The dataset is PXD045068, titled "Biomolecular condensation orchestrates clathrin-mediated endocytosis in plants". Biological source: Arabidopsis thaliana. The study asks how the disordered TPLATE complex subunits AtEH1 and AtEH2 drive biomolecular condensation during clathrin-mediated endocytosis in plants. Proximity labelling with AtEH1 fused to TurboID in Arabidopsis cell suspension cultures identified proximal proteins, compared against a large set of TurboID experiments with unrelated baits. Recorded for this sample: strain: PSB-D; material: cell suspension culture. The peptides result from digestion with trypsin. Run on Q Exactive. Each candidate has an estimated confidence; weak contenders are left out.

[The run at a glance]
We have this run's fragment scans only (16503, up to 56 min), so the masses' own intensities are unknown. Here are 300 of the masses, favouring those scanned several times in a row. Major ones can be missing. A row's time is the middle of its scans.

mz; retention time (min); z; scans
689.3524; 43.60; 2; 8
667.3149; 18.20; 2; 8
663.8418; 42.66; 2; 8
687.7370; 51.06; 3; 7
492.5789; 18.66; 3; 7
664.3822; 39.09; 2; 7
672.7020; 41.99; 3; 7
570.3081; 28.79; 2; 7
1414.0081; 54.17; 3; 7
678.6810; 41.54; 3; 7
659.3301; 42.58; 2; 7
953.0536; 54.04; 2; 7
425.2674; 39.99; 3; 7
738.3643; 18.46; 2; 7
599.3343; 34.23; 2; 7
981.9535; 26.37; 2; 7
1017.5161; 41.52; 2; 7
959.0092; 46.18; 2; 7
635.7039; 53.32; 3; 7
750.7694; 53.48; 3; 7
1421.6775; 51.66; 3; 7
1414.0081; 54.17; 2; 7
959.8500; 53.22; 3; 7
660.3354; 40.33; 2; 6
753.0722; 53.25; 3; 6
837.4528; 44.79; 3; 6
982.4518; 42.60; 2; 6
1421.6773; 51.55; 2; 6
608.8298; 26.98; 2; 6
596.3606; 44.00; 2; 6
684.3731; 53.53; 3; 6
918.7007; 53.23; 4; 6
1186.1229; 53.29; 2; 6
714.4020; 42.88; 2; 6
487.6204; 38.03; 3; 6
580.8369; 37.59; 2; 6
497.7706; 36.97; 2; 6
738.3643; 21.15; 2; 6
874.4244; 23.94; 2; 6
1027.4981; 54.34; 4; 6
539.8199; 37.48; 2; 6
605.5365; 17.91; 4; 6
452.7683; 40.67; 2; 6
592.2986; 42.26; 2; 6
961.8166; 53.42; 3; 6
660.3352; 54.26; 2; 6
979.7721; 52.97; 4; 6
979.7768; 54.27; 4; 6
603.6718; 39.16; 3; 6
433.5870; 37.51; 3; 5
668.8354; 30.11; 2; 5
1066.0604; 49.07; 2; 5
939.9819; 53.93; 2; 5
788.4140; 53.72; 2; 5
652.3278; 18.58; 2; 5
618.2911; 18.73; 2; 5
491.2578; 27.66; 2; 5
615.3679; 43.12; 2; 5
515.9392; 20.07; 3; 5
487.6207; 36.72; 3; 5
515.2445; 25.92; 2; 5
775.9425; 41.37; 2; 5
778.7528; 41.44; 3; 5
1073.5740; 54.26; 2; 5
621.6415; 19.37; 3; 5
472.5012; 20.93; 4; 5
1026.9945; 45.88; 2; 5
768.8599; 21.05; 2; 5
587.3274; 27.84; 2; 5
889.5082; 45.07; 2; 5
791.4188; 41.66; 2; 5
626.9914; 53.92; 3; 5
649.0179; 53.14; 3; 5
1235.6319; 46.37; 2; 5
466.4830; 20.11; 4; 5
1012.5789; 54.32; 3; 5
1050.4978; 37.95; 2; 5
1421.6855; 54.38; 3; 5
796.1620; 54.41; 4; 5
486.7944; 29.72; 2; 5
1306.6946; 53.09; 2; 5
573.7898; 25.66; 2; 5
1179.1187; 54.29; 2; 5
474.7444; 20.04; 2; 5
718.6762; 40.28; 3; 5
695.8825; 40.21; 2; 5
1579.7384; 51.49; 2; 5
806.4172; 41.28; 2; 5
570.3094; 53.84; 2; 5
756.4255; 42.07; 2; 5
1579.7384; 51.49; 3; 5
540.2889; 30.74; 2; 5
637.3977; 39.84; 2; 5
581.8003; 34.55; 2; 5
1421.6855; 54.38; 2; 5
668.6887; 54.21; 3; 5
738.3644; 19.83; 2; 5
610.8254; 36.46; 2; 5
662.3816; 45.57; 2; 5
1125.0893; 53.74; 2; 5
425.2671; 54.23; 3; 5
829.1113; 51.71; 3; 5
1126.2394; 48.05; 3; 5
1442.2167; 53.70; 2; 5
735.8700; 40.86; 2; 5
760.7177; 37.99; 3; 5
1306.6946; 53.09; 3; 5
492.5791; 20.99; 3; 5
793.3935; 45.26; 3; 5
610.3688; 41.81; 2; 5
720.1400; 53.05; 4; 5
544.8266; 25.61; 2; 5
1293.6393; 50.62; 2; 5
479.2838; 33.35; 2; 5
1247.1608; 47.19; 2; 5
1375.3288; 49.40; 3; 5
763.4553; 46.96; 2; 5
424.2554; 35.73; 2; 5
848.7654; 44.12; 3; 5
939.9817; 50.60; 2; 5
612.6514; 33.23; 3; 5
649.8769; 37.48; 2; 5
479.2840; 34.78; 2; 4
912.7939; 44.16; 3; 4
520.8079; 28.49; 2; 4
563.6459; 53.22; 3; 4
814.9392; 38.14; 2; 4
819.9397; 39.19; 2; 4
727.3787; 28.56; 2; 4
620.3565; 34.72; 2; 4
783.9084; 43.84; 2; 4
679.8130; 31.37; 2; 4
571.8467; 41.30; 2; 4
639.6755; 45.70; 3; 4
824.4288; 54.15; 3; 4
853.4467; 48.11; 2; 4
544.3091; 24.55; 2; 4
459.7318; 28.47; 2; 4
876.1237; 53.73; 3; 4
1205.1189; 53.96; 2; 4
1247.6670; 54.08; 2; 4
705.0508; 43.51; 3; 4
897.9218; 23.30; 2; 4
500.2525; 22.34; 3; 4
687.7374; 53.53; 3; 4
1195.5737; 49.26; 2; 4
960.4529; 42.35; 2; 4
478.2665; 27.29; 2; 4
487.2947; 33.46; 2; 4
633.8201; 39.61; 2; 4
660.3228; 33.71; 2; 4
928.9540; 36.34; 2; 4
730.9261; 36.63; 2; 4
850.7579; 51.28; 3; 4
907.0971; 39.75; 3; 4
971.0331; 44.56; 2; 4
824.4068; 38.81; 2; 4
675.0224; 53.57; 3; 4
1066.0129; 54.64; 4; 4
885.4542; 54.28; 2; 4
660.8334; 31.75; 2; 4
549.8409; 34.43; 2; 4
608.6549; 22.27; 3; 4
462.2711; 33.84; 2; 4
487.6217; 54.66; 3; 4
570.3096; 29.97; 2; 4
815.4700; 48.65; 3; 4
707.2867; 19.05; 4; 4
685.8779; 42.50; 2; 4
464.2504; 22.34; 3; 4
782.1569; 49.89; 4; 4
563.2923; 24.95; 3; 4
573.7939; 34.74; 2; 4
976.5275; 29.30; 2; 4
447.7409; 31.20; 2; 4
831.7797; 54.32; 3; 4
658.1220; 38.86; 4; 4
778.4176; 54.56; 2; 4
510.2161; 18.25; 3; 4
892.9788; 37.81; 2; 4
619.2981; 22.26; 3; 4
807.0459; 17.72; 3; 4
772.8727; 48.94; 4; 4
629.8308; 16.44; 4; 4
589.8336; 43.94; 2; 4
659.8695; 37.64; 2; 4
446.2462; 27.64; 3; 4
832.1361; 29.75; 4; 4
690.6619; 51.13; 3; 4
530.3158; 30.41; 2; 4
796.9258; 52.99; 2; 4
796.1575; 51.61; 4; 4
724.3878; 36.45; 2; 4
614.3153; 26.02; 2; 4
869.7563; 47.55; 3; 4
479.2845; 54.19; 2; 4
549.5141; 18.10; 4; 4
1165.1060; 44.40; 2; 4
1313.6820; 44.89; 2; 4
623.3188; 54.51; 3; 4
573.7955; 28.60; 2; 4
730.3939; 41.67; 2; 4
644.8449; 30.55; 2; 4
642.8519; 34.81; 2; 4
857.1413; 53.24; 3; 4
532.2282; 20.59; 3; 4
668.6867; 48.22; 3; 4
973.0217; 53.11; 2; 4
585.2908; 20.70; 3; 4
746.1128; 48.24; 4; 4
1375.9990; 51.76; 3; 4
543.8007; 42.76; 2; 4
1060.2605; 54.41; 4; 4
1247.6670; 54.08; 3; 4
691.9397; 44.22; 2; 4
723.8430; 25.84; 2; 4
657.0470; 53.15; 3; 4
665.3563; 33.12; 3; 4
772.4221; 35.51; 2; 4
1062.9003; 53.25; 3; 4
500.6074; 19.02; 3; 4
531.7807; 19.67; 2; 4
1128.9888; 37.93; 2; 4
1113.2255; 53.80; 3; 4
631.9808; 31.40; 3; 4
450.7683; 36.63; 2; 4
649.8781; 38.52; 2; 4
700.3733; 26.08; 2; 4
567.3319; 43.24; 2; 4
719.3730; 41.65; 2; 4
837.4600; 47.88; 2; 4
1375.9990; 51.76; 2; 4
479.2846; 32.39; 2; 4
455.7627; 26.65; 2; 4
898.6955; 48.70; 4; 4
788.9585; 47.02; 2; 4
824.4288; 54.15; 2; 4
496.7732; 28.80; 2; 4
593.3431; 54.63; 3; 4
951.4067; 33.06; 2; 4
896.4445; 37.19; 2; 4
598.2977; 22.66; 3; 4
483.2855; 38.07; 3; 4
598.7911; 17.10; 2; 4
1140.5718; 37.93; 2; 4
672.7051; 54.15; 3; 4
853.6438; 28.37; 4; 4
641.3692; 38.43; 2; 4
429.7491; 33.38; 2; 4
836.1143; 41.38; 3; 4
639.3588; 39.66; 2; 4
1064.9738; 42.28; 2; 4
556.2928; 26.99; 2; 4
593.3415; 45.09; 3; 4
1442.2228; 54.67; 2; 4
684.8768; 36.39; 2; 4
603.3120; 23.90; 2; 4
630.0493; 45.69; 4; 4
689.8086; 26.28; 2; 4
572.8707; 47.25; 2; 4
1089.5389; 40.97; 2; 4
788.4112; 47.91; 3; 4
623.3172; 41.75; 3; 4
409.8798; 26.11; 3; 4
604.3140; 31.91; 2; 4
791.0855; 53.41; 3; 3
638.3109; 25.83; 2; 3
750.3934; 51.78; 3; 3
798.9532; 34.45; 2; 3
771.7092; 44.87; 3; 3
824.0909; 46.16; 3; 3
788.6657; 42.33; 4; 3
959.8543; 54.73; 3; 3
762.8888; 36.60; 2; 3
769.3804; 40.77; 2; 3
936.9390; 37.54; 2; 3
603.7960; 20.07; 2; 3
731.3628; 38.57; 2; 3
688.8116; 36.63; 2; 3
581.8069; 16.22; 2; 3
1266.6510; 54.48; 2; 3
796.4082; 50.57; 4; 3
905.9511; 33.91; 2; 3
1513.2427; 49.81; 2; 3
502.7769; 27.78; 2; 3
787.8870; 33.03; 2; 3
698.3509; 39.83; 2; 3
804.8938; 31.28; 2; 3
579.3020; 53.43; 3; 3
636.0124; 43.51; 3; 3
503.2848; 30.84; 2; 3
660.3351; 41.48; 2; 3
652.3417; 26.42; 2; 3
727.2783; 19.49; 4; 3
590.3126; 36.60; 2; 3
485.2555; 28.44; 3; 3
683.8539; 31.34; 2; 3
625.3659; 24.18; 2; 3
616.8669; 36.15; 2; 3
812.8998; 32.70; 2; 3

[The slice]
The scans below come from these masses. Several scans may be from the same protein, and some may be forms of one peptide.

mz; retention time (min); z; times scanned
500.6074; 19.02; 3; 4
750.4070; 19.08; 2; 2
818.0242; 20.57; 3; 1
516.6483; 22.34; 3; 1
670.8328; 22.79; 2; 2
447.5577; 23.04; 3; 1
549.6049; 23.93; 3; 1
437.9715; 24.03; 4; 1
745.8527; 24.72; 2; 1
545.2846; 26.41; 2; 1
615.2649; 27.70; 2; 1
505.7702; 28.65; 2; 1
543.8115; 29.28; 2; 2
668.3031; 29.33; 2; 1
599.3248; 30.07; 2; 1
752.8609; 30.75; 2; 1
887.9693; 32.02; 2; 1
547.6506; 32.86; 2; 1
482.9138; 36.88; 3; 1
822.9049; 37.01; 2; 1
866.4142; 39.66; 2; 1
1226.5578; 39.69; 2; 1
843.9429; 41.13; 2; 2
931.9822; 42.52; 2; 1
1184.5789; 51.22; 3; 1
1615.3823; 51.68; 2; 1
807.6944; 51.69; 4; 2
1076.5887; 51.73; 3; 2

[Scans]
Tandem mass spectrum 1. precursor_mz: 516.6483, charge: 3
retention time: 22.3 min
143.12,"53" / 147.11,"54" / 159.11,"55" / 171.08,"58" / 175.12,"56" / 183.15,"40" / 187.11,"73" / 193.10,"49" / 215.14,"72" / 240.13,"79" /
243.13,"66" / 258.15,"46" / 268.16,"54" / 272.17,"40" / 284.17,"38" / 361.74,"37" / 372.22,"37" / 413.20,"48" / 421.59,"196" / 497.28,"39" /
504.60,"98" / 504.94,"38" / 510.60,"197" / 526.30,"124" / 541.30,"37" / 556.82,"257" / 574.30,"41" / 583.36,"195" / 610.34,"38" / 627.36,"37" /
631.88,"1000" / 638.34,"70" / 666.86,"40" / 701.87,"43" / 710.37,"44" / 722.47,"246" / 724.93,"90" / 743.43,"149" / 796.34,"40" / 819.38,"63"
Explained peaks:
y1	175.12
y2	272.17
y6	722.47
y6^2	361.74
y10^2	583.36
y11^2	631.88
y11^3	421.59
y13^2	724.93
b2	187.11
b3-18	268.16
a2	159.11
int(EK-18)	240.13
int(EK)	258.15
int(PSVE)	413.20
int(PSVEK)	541.30
Plausible peptides:
1. VSVPSVEKPKPKPR | 0.99
Source protein: Uridine 5'-monophosphate synthase (PYRE-F, Q42586)

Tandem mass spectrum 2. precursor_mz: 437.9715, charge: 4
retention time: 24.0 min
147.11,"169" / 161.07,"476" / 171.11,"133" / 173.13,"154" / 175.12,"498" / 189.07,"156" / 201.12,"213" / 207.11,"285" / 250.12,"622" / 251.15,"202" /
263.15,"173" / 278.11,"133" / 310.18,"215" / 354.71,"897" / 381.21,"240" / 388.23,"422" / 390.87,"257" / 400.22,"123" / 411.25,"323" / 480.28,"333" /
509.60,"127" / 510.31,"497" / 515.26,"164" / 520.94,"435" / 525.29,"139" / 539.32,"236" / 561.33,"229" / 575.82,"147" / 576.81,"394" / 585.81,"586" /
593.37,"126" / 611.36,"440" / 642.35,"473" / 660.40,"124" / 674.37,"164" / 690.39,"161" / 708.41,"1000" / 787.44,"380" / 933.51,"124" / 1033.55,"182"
Explained peaks:
y1	175.12
y3	411.25
y4	510.31
y5	611.36
y6	708.41
y6^2	354.71
y9	1033.55
y10^2	585.81
y10^3	390.87
y11^2	642.35
y13^3	520.94
b2	189.07
y10-18^2	576.81
a2	161.07
int(TV-28)	173.13
int(TV)	201.12
int(NY-28)	250.12
int(LH)	251.15
int(NY)	278.11
int(YLHT)	515.26
Plausible peptides:
1. GMNYLHTSHPTVVHR | 0.99
Source protein: non-specific serine/threonine protein kinase (AT9943_LOCUS18925, A0A7G2F6V9)

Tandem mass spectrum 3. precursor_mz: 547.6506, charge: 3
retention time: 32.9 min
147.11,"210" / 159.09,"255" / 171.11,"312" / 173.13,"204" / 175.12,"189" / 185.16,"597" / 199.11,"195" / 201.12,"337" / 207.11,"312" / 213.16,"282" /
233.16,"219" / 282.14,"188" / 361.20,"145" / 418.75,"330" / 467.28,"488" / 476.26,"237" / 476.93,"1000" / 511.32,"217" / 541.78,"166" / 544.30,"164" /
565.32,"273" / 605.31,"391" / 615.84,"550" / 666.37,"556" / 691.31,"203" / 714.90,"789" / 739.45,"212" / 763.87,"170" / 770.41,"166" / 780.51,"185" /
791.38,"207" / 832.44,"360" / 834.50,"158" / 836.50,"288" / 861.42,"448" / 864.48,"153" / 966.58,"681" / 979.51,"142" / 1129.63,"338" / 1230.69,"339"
Explained peaks:
y1	147.11
y5	511.32
y7	780.51
y9	966.58
y10	1129.63
y10^2	565.32
y11	1230.69
y11^2	615.84
y12^2	666.37
y13^2	714.90
y13^3	476.93
b2	213.16
a2	185.16
Plausible peptides:
1. VLPTTYGELRPPLGK | 0.99
Source protein: SIT4 phosphatase-associated family protein (AXX17_At1g07730, A0A178WMU8)

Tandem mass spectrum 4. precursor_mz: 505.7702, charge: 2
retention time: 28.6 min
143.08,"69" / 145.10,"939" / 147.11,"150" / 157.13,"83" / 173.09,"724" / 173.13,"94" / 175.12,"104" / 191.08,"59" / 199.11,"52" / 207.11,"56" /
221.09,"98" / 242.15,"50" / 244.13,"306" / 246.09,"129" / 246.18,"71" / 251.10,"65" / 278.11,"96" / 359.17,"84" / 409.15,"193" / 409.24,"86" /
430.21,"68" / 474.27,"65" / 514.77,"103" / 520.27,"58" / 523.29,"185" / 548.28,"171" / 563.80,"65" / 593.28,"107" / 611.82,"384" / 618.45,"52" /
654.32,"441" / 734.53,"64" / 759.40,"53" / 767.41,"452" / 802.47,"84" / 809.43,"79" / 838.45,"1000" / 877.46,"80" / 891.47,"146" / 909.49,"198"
Explained peaks:
y1	147.11
y2	246.18
y3	409.24
y4	523.29
y5	654.32
y6	767.41
y7	838.45
y8	909.49
b2	173.09
b3	244.13
a2	145.10
int(AA)	143.08
int(MN)	246.09
int(NY)	278.11
int(MNY)	409.15
int(ALMN)	430.21
Plausible peptides:
1. TAALMNYVK | 0.99
Source protein: SIT4 phosphatase-associated family protein (AXX17_At1g07730, A0A178WMU8)

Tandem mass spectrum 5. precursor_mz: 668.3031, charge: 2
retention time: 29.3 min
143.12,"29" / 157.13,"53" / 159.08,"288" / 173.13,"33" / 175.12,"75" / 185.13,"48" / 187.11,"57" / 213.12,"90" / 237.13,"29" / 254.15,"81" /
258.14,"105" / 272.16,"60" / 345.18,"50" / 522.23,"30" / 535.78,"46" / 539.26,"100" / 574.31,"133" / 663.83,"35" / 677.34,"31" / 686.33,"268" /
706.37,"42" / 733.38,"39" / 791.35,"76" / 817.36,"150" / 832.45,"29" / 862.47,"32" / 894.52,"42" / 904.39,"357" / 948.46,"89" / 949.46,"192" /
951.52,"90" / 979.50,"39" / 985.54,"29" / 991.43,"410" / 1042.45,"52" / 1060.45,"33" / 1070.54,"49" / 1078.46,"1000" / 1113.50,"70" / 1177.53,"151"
Explained peaks:
y1	175.12
y4	539.26
y5	686.33
y6	817.36
y7	904.39
y8	991.43
y9	1078.46
y10	1177.53
b2	159.08
b3	258.14
b4	345.18
y4-17	522.23
y9-18	1060.45
int(VS)	187.11
Plausible peptides:
1. SAVSSSMFNSYR | 0.99
Source protein: SIT4 phosphatase-associated family protein (AXX17_At1g07730, A0A178WMU8)

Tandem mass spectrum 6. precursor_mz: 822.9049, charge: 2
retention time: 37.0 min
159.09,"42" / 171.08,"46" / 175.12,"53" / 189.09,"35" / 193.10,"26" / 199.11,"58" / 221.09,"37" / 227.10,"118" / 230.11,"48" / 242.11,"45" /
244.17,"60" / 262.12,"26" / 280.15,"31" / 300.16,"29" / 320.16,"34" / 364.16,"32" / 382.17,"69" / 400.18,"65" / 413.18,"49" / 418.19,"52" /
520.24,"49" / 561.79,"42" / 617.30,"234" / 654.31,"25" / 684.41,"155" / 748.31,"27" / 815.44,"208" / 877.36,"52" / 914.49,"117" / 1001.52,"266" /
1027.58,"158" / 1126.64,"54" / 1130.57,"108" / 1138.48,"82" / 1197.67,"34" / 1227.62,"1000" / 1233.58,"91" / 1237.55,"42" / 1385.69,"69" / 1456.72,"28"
Explained peaks:
y1	175.12
y7	815.44
y8	1001.52
y9	1130.57
y10	1227.62
y12	1385.69
y13	1456.72
b2	189.09
b5	418.19
b2-18	171.08
b3-18	242.11
b5-18	400.18
int(TP)	199.11
int(PE)	227.10
int(TAG)	230.11
int(PEW)	413.18
Plausible peptides:
1. STAGTPEWMAPEVLR | 0.99
Source protein: non-specific serine/threonine protein kinase (AT9943_LOCUS18925, A0A7G2F6V9)
Likely also present: GFGFVNFENSDDAAR (2+, m/z 823.36): b3 262.12, y8 877.36, y10 1138.48, y11 1237.55

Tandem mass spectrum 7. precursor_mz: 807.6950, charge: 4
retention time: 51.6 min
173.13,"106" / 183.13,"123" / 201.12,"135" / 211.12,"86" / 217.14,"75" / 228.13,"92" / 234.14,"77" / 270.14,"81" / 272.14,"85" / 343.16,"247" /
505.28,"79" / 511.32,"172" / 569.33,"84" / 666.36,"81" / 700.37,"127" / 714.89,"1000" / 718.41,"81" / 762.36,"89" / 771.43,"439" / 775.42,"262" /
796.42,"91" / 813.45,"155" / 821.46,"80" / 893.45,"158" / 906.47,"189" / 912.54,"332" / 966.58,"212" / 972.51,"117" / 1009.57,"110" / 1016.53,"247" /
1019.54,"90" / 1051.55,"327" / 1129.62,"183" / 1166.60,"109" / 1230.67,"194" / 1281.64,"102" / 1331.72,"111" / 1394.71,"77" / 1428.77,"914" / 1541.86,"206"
Compared with scan 3, this peptide measures about 1586.82 Da heavier. The peaks in common include that scan's y5, y9, y10, y11, y12^2 and y13^2.
Explained peaks:
y5	511.32
y9	966.58
y10	1129.62
y11	1230.67
y12	1331.72
y12^2	666.36
y13	1428.77
y13^2	714.89
y14	1541.86
y14^2	771.43
y18^2	972.51
y20^2	1051.55
b2	228.13
b3	343.16
b5	569.33
b6	700.37
b7	813.45
b7-17	796.42
b9-18	1009.57
int(TV-28)	173.13
int(TV)	201.12
Plausible peptides:
1. LNDLLMLLTVASDSTVLPTTYGELRPPLGK | 0.90
Source protein: SIT4 phosphatase-associated family protein (AXX17_At1g07730, A0A178WMU8)

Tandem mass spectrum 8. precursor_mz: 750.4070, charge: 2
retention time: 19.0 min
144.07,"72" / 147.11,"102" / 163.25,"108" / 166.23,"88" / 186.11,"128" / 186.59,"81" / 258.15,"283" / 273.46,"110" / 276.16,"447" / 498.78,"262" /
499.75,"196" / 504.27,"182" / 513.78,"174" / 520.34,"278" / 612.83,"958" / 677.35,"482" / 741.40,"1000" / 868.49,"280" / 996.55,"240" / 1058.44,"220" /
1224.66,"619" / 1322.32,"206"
Explained peaks:
y1	147.11
y2	276.16
y4	504.27
b4	520.34
b7	868.49
b8	996.55
b8^2	498.78
b10	1224.66
b10^2	612.83
b11^2	677.35
y2-18	258.15
precursor-18^2	741.40
Plausible peptides:
1. LLHRPNHQLDEK | 0.90
Source protein: non-specific serine/threonine protein kinase (AT9943_LOCUS18925, A0A7G2F6V9)

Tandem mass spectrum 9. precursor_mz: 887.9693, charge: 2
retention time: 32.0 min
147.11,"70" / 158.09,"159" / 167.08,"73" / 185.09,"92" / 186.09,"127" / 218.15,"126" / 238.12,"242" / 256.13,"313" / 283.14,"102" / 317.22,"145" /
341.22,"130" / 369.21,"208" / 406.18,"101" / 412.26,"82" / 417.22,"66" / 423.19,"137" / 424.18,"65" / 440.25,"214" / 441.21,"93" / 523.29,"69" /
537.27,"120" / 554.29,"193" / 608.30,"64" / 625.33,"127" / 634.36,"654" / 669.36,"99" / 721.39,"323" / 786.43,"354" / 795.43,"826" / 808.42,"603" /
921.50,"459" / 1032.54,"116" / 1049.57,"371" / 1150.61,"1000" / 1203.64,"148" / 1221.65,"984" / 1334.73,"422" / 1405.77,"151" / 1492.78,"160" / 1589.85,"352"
Explained peaks:
y1	147.11
y2	218.15
y3	317.22
y6	634.36
y7	721.39
y8	808.42
y9	921.50
y10	1049.57
y11	1150.61
y12	1221.65
y13	1334.73
y14	1405.77
y16	1589.85
y16^2	795.43
b2	186.09
b3	283.14
b5	441.21
b6	554.29
b7	625.33
y10-17	1032.54
y12-18	1203.64
y16-18^2	786.43
b5-18	423.19
b5-17	424.18
b6-17	537.27
b7-17	608.30
a2	158.09
int(PS-18)	167.08
int(PS)	185.09
int(PSAL)	369.21
int(PGYV)	417.22
int(PSALA)	440.25
Plausible peptides:
1. NAPSALATQLSSPGYVAK | 0.99
Source protein: SIT4 phosphatase-associated family protein (AXX17_At1g07730, A0A178WMU8)

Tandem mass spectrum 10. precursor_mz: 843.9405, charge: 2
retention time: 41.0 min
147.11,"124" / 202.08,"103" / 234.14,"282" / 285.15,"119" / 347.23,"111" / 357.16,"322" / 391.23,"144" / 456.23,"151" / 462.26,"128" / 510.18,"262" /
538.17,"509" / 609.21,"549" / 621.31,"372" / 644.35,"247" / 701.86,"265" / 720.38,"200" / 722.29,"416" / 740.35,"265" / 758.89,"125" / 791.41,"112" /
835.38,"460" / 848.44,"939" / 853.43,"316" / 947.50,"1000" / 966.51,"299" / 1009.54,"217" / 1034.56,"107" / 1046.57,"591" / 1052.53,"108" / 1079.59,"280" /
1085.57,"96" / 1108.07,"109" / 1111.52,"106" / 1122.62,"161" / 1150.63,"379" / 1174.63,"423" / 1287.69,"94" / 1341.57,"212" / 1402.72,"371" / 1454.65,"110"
Explained peaks:
y5	621.31
y6	720.38
y7	791.41
y8	848.44
y9	947.50
y10	1046.57
y11	1174.63
y13	1402.72
y13^2	701.86
y14^2	758.89
b3	285.15
int(LNPM)	456.23
Plausible peptides:
1. GLNPMQVVGAVGFQNR | 0.99
Source protein: non-specific serine/threonine protein kinase (AT9943_LOCUS18925, A0A7G2F6V9)

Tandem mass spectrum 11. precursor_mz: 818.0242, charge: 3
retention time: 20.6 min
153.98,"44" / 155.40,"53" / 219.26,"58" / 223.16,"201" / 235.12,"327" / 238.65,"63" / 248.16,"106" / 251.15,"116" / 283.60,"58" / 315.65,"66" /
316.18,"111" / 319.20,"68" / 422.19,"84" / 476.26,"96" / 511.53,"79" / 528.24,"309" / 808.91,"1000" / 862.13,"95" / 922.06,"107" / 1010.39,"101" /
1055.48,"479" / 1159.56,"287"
Explained peaks:
y2	248.16
y9	1055.48
y9^2	528.24
b2	251.15
a2	223.16
Plausible peptides:
1. HINDADDSGSQGSLPHDQDQSTK | 0.60
Source protein: Protein SPIRRIG (SPI, F4HZB2), if the peptide is right

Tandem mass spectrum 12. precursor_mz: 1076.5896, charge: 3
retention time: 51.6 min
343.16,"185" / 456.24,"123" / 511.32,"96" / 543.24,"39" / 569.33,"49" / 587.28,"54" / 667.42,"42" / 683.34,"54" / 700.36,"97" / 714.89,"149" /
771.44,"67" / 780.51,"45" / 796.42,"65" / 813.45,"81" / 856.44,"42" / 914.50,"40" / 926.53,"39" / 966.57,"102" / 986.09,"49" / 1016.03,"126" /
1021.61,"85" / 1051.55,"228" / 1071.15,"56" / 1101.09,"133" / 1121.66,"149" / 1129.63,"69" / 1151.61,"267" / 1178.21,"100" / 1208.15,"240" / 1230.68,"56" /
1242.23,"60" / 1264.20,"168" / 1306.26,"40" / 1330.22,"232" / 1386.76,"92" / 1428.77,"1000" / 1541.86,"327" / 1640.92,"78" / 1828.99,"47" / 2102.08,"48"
The same neutral mass as scan 7, at another charge and at about the same time. The peaks in common include scan 7's y9, y10, y11, y13, y13^2, y14, y14^2 and y20^2.
Explained peaks:
y5	511.32
y6	667.42
y7	780.51
y9	966.57
y10	1129.63
y11	1230.68
y13	1428.77
y13^2	714.89
y14	1541.86
y14^2	771.44
y15	1640.92
y17	1828.99
y19^2	1016.03
y20	2102.08
y20^2	1051.55
y21^2	1101.09
y22^2	1151.61
y23^2	1208.15
y25^2	1330.22
y26^2	1386.76
b3	343.16
b4	456.24
b5	569.33
b6	700.36
b7	813.45
b8	926.53
b6-17	683.34
b7-17	796.42
Plausible peptides:
1. LNDLLMLLTVASDSTVLPTTYGELRPPLGK | 0.99
Source protein: SIT4 phosphatase-associated family protein (AXX17_At1g07730, A0A178WMU8)

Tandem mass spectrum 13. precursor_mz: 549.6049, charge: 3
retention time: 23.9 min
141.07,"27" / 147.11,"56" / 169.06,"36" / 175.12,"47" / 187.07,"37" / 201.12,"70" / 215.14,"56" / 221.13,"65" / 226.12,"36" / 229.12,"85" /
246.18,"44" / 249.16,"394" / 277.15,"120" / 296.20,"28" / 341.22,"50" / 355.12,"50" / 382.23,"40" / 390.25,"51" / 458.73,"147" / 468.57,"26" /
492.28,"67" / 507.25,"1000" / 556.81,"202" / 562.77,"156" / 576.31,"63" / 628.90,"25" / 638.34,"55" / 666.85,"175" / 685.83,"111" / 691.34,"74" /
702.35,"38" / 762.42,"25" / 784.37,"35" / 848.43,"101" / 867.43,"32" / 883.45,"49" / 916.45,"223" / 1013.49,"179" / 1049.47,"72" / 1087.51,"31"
Explained peaks:
y1	175.12
y3	390.25
y5	576.31
y6	691.34
y8	916.45
y8^2	458.73
y9	1013.49
y9^2	507.25
y12^2	685.83
b2	277.15
y10-18^2	562.77
a2	249.16
int(DA)	187.07
int(VE-28)	201.12
int(PQ)	226.12
int(VE)	229.12
Plausible peptides:
1. YIVEEPPQDADSKR | 0.99
Source protein: SIT4 phosphatase-associated family protein (AXX17_At1g07730, A0A178WMU8)

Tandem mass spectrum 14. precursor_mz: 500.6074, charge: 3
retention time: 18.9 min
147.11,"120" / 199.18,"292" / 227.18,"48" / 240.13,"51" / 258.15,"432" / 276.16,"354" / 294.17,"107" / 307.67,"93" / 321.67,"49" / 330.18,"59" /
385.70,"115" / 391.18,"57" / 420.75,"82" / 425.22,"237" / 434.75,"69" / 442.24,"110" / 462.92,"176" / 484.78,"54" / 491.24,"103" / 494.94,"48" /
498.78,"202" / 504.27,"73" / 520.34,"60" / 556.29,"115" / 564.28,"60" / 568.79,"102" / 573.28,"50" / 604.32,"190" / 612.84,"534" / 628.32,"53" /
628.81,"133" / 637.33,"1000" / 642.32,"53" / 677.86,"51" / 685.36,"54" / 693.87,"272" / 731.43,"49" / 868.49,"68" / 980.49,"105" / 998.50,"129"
Same neutral mass as scan 8, in a different charge state and at about the same time. The peaks in common include that scan's b4, b7, b8^2, b10^2, y1, y2 and y4.
Explained peaks:
y1	147.11
y2	276.16
y3	391.18
y4	504.27
y8	980.49
y9^2	568.79
y10^2	637.33
y10^3	425.22
y11^2	693.87
y11^3	462.92
b2	227.18
b4	520.34
b6	731.43
b7	868.49
b7^2	434.75
b8^2	498.78
b10^2	612.84
y2-18	258.15
y10-18^2	628.32
y10-17^2	628.81
y11-17^2	685.36
b10-17^2	604.32
a2	199.18
precursor-17^3	494.94
int(HR)	294.17
Plausible peptides:
1. LLHRPNHQLDEK | 0.99
Source protein: non-specific serine/threonine protein kinase (AT9943_LOCUS18925, A0A7G2F6V9)

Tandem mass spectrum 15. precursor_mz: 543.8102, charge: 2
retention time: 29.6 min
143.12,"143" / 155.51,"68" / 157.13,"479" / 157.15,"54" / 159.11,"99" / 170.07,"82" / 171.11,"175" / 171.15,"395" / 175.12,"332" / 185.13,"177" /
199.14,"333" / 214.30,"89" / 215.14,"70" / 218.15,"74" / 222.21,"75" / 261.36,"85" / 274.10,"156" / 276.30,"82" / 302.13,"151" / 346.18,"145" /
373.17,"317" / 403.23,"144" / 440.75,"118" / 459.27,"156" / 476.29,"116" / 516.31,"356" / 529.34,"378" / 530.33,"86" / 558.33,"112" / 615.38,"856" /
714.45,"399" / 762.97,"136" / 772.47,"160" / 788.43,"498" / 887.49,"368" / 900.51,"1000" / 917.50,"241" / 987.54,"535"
Explained peaks:
y1	175.12
y3	403.23
y4	516.31
y5	615.38
y6	714.45
y8	900.51
y9	987.54
b3	302.13
b4	373.17
a2	159.11
int(AV-28)	143.12
int(AV)	171.11
int(VV-28)	171.15
int(VV)	199.14
int(SDA)	274.10
Plausible peptides:
1. VSDAVVLIDR | 0.99
Source protein: Uridine 5'-monophosphate synthase (PYRE-F, Q42586) (or a close relative)

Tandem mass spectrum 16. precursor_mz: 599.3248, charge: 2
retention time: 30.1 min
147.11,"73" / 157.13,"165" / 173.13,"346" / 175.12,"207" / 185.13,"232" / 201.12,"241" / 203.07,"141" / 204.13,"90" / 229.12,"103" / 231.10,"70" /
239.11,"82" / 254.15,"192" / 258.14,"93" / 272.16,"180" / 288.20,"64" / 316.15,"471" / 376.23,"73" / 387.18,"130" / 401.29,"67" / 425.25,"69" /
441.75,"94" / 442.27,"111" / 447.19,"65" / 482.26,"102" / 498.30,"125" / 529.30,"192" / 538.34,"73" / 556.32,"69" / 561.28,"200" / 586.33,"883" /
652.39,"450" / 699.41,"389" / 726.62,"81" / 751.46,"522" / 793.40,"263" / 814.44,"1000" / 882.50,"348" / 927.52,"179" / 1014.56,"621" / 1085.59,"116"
Explained peaks:
y1	175.12
y2	288.20
y3	401.29
y4	538.34
y5	652.39
y6	751.46
y6^2	376.23
y7	882.50
y7^2	441.75
y8^2	498.30
b2	203.07
b3	316.15
b4	447.19
Plausible peptides:
1. SDLMVNHILR | 0.99
Source protein: SIT4 phosphatase-associated family protein (AXX17_At1g07730, A0A178WMU8)
Likely also present: IASIDIGSPAVR (2+, m/z 599.84): b2 185.13, b3 272.16, y6 586.33, y7 699.41, y8 814.44, y9 927.52, y10 1014.56, y11 1085.59

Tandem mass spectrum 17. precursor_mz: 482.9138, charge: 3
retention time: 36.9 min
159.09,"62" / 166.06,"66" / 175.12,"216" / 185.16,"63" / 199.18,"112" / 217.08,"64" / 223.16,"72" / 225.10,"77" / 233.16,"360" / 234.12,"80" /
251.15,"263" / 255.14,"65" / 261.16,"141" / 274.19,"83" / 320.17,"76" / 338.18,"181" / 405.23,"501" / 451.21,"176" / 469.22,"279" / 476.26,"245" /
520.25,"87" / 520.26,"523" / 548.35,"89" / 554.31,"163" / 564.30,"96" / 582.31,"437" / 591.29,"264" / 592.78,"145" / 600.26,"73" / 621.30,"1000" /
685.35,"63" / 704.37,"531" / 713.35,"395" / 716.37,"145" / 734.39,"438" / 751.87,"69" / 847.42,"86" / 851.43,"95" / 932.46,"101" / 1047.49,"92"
Explained peaks:
y1	175.12
y2	274.19
y3	405.23
y4	520.26
y5	621.30
y6	734.39
b2	251.15
b3	338.18
b4	469.22
b5	582.31
b6	713.35
y6-18	716.37
y7-18	847.42
b3-18	320.17
b4-18	451.21
b5-18	564.30
a2	223.16
a5	554.31
a6	685.35
int(TD)	217.08
int(HS)	225.10
Plausible peptides:
1. LHSMIMLTDMVR | 0.99
Source protein: Uridine 5'-monophosphate synthase (PYRE-F, Q42586)

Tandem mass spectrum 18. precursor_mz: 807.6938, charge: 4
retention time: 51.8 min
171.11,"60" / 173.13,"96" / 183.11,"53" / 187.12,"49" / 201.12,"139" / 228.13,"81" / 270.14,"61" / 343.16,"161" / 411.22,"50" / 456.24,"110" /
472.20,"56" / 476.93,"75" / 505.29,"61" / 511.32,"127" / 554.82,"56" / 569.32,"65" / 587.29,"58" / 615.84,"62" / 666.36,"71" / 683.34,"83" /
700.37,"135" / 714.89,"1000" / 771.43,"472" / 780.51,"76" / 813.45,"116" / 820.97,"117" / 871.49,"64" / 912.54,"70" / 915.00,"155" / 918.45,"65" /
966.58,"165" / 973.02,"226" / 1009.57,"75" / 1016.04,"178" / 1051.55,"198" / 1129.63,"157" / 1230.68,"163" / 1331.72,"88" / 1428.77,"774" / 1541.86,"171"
The same neutral mass as scan 12, in a different charge state and at about the same time. The peaks in common include that scan's y10, y11, y13, y13^2, y14, y14^2, y19^2 and y20^2.
Explained peaks:
y5	511.32
y7	780.51
y9	966.58
y10	1129.63
y11	1230.68
y11^2	615.84
y12	1331.72
y12^2	666.36
y13	1428.77
y13^2	714.89
y13^3	476.93
y14	1541.86
y14^2	771.43
y15^2	820.97
y16^2	871.49
y17^2	915.00
y19^2	1016.04
y20^2	1051.55
b2	228.13
b3	343.16
b4	456.24
b5	569.32
b6	700.37
b7	813.45
b6-17	683.34
b9-18	1009.57
int(VA)	171.11
int(TV-28)	173.13
int(TV-18)	183.11
int(TV)	201.12
Plausible peptides:
1. LNDLLMLLTVASDSTVLPTTYGELRPPLGK | 0.99
Source protein: SIT4 phosphatase-associated family protein (AXX17_At1g07730, A0A178WMU8)

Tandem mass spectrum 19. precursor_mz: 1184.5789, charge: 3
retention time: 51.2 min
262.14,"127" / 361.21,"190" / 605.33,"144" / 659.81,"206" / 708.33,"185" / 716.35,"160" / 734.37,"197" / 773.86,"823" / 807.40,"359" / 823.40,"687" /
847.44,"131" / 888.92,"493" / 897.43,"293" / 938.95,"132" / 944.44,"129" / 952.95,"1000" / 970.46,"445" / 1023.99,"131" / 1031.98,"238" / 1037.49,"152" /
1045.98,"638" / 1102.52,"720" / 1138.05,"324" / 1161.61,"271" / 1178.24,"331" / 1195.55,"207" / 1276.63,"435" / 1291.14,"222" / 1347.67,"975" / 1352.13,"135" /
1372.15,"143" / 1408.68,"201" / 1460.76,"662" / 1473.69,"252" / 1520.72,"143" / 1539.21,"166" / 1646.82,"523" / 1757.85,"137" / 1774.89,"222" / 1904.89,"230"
Explained peaks:
y2	262.14
y3	361.21
y5	605.33
y6	734.37
y7	847.44
y10	1161.61
y11	1276.63
y12	1347.67
y13	1460.76
y14	1646.82
y15	1774.89
y22^2	1291.14
b7	708.33
b8	807.40
b9	970.46
b12^2	659.81
b13^2	716.35
b14^2	773.86
b15^2	823.40
b16^2	888.92
b17	1904.89
b17^2	952.95
b18^2	1045.98
b19^2	1102.52
b20^2	1138.05
b21^2	1195.55
b26^2	1473.69
b27^2	1539.21
y15-17	1757.85
b17-17^2	944.44
b18-17^2	1037.49
precursor-18^3	1178.24
Plausible peptides:
1. LVGADDHVYPNHLDVMQWLADSNLLEMIVDK isolated at M+1 | 0.90
Source protein: SIT4 phosphatase-associated family protein (At3g45190, F4J5I0)

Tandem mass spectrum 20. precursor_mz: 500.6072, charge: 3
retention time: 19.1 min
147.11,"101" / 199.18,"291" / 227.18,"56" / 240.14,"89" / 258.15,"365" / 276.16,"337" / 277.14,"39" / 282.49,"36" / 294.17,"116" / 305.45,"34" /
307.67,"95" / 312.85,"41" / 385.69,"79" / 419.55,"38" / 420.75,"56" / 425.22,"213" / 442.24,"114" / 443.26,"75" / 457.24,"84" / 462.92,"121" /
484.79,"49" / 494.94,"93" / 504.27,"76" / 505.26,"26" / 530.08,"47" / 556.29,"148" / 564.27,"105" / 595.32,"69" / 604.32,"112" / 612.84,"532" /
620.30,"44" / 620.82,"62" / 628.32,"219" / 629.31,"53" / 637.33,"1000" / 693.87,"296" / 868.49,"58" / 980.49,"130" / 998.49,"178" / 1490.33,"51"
Same neutral mass as scan 8, at another charge and at about the same time. Shared peaks include scan 8's b7, b10^2, y1, y2 and y4.
Explained peaks:
y1	147.11
y2	276.16
y4	504.27
y8	980.49
y10^2	637.33
y10^3	425.22
y11^2	693.87
y11^3	462.92
b2	227.18
b7	868.49
b10^2	612.84
y2-18	258.15
y10-18^2	628.32
b10-17^2	604.32
a2	199.18
precursor-17^3	494.94
int(HR)	294.17
int(HRPN)	505.26
Plausible peptides:
1. LLHRPNHQLDEK | 0.99
Source protein: non-specific serine/threonine protein kinase (AT9943_LOCUS18925, A0A7G2F6V9)

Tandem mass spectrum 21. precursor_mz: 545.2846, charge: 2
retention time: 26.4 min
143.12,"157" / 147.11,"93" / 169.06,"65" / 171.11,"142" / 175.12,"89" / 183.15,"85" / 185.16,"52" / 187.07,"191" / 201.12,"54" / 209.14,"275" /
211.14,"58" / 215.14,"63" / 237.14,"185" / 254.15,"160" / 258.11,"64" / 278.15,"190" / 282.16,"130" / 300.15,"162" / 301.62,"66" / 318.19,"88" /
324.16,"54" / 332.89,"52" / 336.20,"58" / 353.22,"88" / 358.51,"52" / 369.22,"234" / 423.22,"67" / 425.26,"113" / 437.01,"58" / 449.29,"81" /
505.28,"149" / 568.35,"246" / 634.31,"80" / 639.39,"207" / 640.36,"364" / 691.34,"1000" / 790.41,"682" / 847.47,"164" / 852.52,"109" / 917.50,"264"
Explained peaks:
y1	147.11
y2	278.15
y5	505.28
y6	634.31
y7	691.34
y8	790.41
b2	187.07
b3	300.15
b2-18	169.06
int(GI-28)	143.12
int(GI)	171.11
int(GEA)	258.11
Plausible peptides:
1. EGIVGEAGVMK | 0.99
Source protein: SIT4 phosphatase-associated family protein (AXX17_At1g07730, A0A178WMU8)

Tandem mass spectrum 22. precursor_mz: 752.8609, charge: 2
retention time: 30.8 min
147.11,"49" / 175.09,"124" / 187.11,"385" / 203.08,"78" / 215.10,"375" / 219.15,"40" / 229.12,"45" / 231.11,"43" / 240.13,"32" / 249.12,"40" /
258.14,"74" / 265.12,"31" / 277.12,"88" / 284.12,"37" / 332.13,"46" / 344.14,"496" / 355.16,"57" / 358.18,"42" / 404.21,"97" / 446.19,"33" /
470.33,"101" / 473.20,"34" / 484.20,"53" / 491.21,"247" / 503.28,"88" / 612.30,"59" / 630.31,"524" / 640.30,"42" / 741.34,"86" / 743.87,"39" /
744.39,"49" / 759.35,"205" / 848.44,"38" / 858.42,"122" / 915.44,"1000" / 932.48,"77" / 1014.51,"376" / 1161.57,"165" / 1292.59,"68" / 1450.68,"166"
Explained peaks:
y1	147.11
y4	404.21
y6	630.31
y7	759.35
y8	858.42
y9	915.44
y10	1014.51
y11	1161.57
b2	215.10
b3	344.14
b4	491.21
y2-18	258.14
y6-18	612.30
y7-18	741.34
b4-18	473.20
a2	187.11
int(VE)	229.12
int(EF-28)	249.12
int(EF)	277.12
int(PEG)	284.12
int(PEGA)	355.16
int(PEGAE)	484.20
Plausible peptides:
1. DVEFVGVEPEGAEK | 0.99
Source protein: SIT4 phosphatase-associated family protein (AXX17_At1g07730, A0A178WMU8)

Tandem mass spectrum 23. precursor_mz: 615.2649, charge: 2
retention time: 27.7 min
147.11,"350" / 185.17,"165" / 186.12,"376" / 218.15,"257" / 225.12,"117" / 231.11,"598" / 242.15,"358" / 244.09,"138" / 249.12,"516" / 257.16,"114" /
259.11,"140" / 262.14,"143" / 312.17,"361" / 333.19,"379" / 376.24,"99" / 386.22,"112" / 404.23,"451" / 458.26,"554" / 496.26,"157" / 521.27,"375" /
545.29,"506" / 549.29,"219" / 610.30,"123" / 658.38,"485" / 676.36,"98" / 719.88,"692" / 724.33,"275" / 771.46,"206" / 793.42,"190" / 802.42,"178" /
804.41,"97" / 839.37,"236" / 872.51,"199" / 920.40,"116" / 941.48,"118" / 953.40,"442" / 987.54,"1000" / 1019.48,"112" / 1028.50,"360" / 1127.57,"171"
Explained peaks:
y1	147.11
y2	333.19
y3	496.26
y4	610.30
y5	724.33
y6	839.37
y7	953.40
b2-18	259.11
a2	249.12
Plausible peptides:
1. EFNDNNYWK | 0.99
Source protein: SIT4 phosphatase-associated family protein (AXX17_At1g07730, A0A178WMU8)

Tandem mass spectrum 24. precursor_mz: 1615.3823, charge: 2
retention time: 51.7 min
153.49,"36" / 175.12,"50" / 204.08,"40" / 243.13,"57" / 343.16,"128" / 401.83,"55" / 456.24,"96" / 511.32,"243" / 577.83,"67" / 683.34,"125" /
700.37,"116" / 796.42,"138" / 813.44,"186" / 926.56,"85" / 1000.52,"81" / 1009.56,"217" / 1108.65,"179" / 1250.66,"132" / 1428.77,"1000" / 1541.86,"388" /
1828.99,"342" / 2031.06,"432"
Explained peaks:
y5	511.32
y13	1428.77
y14	1541.86
y17	1828.99
y19	2031.06
b3	343.16
b4	456.24
b6	700.37
b7	813.44
b6-17	683.34
b7-17	796.42
b9-18	1009.56
b10-18	1108.65
int(EL)	243.13
Plausible peptides:
1. LNDLLMLLTVASDSTVLPTTYGELRPPLGK isolated at M+2 | 0.90
Source protein: SIT4 phosphatase-associated family protein (AXX17_At1g07730, A0A178WMU8)

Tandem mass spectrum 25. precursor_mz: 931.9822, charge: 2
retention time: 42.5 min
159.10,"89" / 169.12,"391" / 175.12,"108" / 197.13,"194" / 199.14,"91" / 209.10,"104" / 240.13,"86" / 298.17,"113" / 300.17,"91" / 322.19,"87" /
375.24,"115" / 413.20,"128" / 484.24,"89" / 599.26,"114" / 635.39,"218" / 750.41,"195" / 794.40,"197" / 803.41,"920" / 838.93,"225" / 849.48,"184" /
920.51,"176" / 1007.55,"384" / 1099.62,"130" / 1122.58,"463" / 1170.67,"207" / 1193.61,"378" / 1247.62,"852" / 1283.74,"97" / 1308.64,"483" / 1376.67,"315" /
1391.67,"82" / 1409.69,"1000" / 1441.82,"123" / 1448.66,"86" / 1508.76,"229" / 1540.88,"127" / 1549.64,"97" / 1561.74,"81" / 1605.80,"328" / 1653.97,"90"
Explained peaks:
y1	175.12
y3	375.24
y5	635.39
y6	750.41
y7	849.48
y8	920.51
y9	1007.55
y10	1122.58
y11	1193.61
y12	1308.64
y13	1409.69
y14	1508.76
y15	1605.80
y15^2	803.41
y16^2	838.93
y13-18	1391.67
y15-18^2	794.40
b3-18	240.13
int(PV)	197.13
int(PVT)	298.17
int(PVTD)	413.20
int(PVTDA)	484.24
Plausible peptides:
1. VSAPVTDADSAVDFLSLR | 0.99
Source protein: non-specific serine/threonine protein kinase (AT9943_LOCUS18925, A0A7G2F6V9)

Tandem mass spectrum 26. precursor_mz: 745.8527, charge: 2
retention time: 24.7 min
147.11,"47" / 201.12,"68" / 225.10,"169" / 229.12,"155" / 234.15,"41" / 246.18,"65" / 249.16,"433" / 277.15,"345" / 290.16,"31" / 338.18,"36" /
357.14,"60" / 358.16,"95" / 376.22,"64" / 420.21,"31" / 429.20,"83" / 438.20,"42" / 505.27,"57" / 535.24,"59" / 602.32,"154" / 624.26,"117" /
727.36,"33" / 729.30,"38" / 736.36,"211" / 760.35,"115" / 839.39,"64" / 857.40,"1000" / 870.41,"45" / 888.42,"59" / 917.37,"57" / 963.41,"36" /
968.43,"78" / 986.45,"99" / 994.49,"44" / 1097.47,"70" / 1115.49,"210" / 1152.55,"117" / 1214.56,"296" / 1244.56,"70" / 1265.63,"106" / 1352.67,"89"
Against scan 13, this peptide measures about 156.10 Da lighter. Shared peaks include that scan's b2. Shifted by that mass: that scan's y3 to 234.15 (y2 here), y5 to 420.21 (y4 here), y6 to 535.24 (y5 here), y8 to 760.35 (y7 here), y9 to 857.40 (y8 here).
Explained peaks:
y1	147.11
y2	234.15
y4	420.21
y5	535.24
y7	760.35
y8	857.40
y8^2	429.20
y9	986.45
y10	1115.49
y11	1214.56
b2	277.15
b3	376.22
b4	505.27
y8-18	839.39
y9-18	968.43
y10-18	1097.47
a2	249.16
int(VE-28)	201.12
int(VE)	229.12
int(VEE)	358.16
int(PPQD)	438.20
int(PPQDAD)	624.26
Plausible peptides:
1. YIVEEPPQDADSK | 0.99
Source protein: SIT4 phosphatase-associated family protein (AXX17_At1g07730, A0A178WMU8)

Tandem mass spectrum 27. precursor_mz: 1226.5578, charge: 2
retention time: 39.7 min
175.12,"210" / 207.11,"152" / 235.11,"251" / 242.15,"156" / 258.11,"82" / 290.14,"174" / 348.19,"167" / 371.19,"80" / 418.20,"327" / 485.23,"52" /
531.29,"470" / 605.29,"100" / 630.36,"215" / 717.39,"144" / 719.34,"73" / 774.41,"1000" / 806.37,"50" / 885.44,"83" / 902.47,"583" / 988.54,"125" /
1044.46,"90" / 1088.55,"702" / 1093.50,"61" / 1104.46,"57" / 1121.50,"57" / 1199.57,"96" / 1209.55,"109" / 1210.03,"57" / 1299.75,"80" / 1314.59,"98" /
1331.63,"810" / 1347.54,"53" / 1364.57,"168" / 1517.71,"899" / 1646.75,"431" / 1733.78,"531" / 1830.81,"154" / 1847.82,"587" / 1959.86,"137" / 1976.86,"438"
Explained peaks:
y1	175.12
y2	290.14
y3	418.20
y4	531.29
y5	630.36
y6	717.39
y7	774.41
y8	902.47
y9	1088.55
y11	1331.63
y12	1517.71
y13	1646.75
y14	1733.78
y15	1847.82
y16	1976.86
b2	235.11
b3	348.19
b5	605.29
b6	719.34
b7	806.37
b9	1121.50
b11	1364.57
y8-17	885.44
y10-18	1199.57
y11-17	1314.59
y15-17	1830.81
y17-17^2	1044.46
b9-17	1104.46
b11-17	1347.54
a2	207.11
a9	1093.50
int(LQ)	242.15
int(QE)	258.11
int(LQE)	371.19
int(LQEN)	485.23
Plausible peptides:
1. AYLQENSEWNEWQGSVLQDR | 0.99
Source protein: SIT4 phosphatase-associated family protein (AXX17_At1g07730, A0A178WMU8)

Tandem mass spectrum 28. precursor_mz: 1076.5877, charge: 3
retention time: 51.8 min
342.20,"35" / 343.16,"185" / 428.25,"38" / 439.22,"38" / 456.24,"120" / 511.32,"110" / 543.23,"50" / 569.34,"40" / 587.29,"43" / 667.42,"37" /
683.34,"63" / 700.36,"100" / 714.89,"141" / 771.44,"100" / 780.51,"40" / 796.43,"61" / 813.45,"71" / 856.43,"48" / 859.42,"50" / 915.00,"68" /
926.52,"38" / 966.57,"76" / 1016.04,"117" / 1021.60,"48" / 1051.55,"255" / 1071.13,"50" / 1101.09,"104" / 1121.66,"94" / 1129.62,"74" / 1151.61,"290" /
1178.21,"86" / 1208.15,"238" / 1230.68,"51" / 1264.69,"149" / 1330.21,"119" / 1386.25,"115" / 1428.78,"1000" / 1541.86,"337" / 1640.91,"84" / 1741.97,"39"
Same neutral mass as scan 18, in a different charge state and at about the same time. Recurring here: scan 18's y11, y13, y13^2, y14, y14^2, y17^2, y19^2 and y20^2.
Explained peaks:
y5	511.32
y6	667.42
y7	780.51
y9	966.57
y10	1129.62
y11	1230.68
y13	1428.78
y13^2	714.89
y14	1541.86
y14^2	771.44
y15	1640.91
y16	1741.97
y17^2	915.00
y19^2	1016.04
y20^2	1051.55
y21^2	1101.09
y22^2	1151.61
y23^2	1208.15
y24^2	1264.69
y25^2	1330.21
b3	343.16
b4	456.24
b6	700.36
b7	813.45
b8	926.52
b4-17	439.22
b6-17	683.34
b7-17	796.43
a4	428.25
int(DLL)	342.20
Plausible peptides:
1. LNDLLMLLTVASDSTVLPTTYGELRPPLGK | 0.99
Source protein: SIT4 phosphatase-associated family protein (AXX17_At1g07730, A0A178WMU8)

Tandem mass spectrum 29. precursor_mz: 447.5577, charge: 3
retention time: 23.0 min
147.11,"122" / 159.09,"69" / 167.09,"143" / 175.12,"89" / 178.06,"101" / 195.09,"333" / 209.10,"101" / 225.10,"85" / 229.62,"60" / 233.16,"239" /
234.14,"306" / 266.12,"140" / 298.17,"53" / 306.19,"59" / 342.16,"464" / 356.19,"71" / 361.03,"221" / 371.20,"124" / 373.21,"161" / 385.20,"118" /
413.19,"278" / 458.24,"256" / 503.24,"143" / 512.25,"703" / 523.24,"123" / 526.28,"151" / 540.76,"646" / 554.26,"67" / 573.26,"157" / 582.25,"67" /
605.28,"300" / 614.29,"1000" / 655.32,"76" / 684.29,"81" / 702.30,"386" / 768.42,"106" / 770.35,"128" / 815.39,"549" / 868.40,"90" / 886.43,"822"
Explained peaks:
y1	147.11
y2	234.14
y3	371.20
y4	458.24
y4^2	229.62
y5	573.26
y6	702.30
y7	815.39
y8	886.43
y9^2	512.25
y10^2	540.76
y11^2	614.29
b5	526.28
y6-18	684.29
y9-18^2	503.24
y11-18^2	605.28
a2	233.16
int(GH-28)	167.09
int(GH)	195.09
int(HA)	209.10
int(SH)	225.10
int(GHA)	266.12
int(FGH)	342.16
int(FGHA)	413.19
Plausible peptides:
1. IFGHALEDSHSK | 0.75
2. IFGHAIEDSHSK | 0.20
Source protein: SIT4 phosphatase-associated family protein (AXX17_At1g07730, A0A178WMU8)

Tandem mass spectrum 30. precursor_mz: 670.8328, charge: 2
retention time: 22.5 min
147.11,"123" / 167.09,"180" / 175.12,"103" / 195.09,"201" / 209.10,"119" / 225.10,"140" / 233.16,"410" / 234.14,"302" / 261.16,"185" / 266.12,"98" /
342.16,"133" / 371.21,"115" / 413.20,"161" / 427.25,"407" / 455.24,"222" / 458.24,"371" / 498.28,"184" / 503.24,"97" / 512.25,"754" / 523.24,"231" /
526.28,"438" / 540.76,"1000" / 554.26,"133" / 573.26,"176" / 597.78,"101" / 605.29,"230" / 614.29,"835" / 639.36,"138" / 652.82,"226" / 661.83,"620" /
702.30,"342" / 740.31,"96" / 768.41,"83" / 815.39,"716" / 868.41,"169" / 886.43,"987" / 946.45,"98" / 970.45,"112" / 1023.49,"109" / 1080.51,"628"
Explained peaks:
y1	147.11
y2	234.14
y3	371.21
y4	458.24
y5	573.26
y6	702.30
y7	815.39
y8	886.43
y9	1023.49
y9^2	512.25
y10	1080.51
y10^2	540.76
y11^2	614.29
b2	261.16
b4	455.24
b5	526.28
b6	639.36
b7	768.41
b9	970.45
b10^2	554.26
b11^2	597.78
y8-18	868.41
y9-18^2	503.24
y11-18^2	605.29
a2	233.16
a4	427.25
a5	498.28
precursor-18^2	661.83
int(GH-28)	167.09
int(GH)	195.09
int(HA)	209.10
int(SH)	225.10
int(GHA)	266.12
int(FGH)	342.16
int(FGHA)	413.20
Plausible peptides:
1. IFGHALEDSHSK | 0.75
2. IFGHAIEDSHSK | 0.20
Source protein: SIT4 phosphatase-associated family protein (AXX17_At1g07730, A0A178WMU8)

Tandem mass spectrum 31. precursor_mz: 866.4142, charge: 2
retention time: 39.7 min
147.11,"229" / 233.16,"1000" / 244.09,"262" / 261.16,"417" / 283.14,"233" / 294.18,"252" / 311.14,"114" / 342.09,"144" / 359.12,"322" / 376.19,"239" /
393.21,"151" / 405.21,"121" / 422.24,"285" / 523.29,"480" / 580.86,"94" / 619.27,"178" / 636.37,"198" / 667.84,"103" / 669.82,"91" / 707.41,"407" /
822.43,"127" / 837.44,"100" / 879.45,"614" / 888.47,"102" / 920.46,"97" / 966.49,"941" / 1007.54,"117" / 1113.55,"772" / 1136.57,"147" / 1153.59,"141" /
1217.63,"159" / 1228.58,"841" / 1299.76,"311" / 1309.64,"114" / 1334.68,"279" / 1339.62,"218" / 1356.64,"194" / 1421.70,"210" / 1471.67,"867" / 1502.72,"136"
Explained peaks:
y1	147.11
y2	294.18
y3	422.24
y4	523.29
y5	636.37
y6	707.41
y7	822.43
y8	879.45
y9	966.49
y10	1113.55
y11	1228.58
y12	1356.64
y13	1471.67
b2	261.16
b3	376.19
b5	619.27
y3-17	405.21
y12-17	1339.62
y12-18^2	669.82
a2	233.16
int(DQ)	244.09
int(DQD)	359.12
Plausible peptides:
1. FLDQDFSGDALTQFK | 0.99
Source protein: non-specific serine/threonine protein kinase (AT9943_LOCUS18925, A0A7G2F6V9)

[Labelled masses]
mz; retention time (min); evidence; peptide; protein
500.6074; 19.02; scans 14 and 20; LLHRPNHQLDEK; non-specific serine/threonine protein kinase (A0A7G2F6V9)
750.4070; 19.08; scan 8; LLHRPNHQLDEK; non-specific serine/threonine protein kinase (A0A7G2F6V9)
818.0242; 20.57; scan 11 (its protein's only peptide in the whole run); HINDADDSGSQGSLPHDQDQSTK (uncertain); SPI, if the peptide is right (rests on one peptide)
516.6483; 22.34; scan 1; VSVPSVEKPKPKPR; PYRE-F
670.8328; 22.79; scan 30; IFGHALEDSHSK (I or L uncertain); SIT4 phosphatase-associated family protein (A0A178WMU8)
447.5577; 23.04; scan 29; IFGHALEDSHSK (I or L uncertain); SIT4 phosphatase-associated family protein (A0A178WMU8)
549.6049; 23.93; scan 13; YIVEEPPQDADSKR; SIT4 phosphatase-associated family protein (A0A178WMU8)
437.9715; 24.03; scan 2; GMNYLHTSHPTVVHR; non-specific serine/threonine protein kinase (A0A7G2F6V9)
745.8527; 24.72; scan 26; YIVEEPPQDADSK; SIT4 phosphatase-associated family protein (A0A178WMU8)
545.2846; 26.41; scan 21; EGIVGEAGVMK; SIT4 phosphatase-associated family protein (A0A178WMU8)
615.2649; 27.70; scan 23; EFNDNNYWK; SIT4 phosphatase-associated family protein (A0A178WMU8)
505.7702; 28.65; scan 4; TAALMNYVK; SIT4 phosphatase-associated family protein (A0A178WMU8)
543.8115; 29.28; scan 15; VSDAVVLIDR; PYRE-F (or a close relative)
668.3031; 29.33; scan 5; SAVSSSMFNSYR; SIT4 phosphatase-associated family protein (A0A178WMU8)
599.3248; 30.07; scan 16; SDLMVNHILR; SIT4 phosphatase-associated family protein (A0A178WMU8)
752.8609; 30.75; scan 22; DVEFVGVEPEGAEK; SIT4 phosphatase-associated family protein (A0A178WMU8)
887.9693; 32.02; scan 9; NAPSALATQLSSPGYVAK; SIT4 phosphatase-associated family protein (A0A178WMU8)
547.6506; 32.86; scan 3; VLPTTYGELRPPLGK; SIT4 phosphatase-associated family protein (A0A178WMU8)
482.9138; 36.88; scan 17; LHSMIMLTDMVR; PYRE-F
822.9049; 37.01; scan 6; STAGTPEWMAPEVLR; non-specific serine/threonine protein kinase (A0A7G2F6V9)
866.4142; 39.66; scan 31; FLDQDFSGDALTQFK; non-specific serine/threonine protein kinase (A0A7G2F6V9)
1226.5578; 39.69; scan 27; AYLQENSEWNEWQGSVLQDR; SIT4 phosphatase-associated family protein (A0A178WMU8)
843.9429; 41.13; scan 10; GLNPMQVVGAVGFQNR; non-specific serine/threonine protein kinase (A0A7G2F6V9)
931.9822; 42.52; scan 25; VSAPVTDADSAVDFLSLR; non-specific serine/threonine protein kinase (A0A7G2F6V9)
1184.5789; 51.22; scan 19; LVGADDHVYPNHLDVMQWLADSNLLEMIVDK isolated at M+1; SIT4 phosphatase-associated family protein (F4J5I0)
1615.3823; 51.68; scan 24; LNDLLMLLTVASDSTVLPTTYGELRPPLGK isolated at M+2; SIT4 phosphatase-associated family protein (A0A178WMU8)
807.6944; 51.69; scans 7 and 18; LNDLLMLLTVASDSTVLPTTYGELRPPLGK; SIT4 phosphatase-associated family protein (A0A178WMU8)
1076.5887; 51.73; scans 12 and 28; LNDLLMLLTVASDSTVLPTTYGELRPPLGK; SIT4 phosphatase-associated family protein (A0A178WMU8)

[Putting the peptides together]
- Scans 1, 15 and 17: 3 peptides of Uridine 5'-monophosphate synthase (PYRE-F, Q42586). These scans cover residues 141-150, 165-176 and 202-215 of its 476 residues. 1 of the peptides could also come from a close relative.
- Scans 2, 6, 8, 10, 14, 20, 25 and 31: 6 peptides of non-specific serine/threonine protein kinase (AT9943_LOCUS18925, A0A7G2F6V9). These scans cover residues 406-423, 915-929, 971-982, 994-1008, 1043-1057 and 1086-1101 of its 1193 residues.
- Scans 3, 4, 5, 7, 9, 12, 13, 16, 18, 21, 22, 23, 24, 26, 27, 28, 29 and 30: 13 peptides of SIT4 phosphatase-associated family protein (AXX17_At1g07730, A0A178WMU8). These scans cover residues 61-74, 137-145, 223-252, 271-282, 305-334, 396-405, 465-484, 748-761, 769-779 and 799-807 of its 816 residues.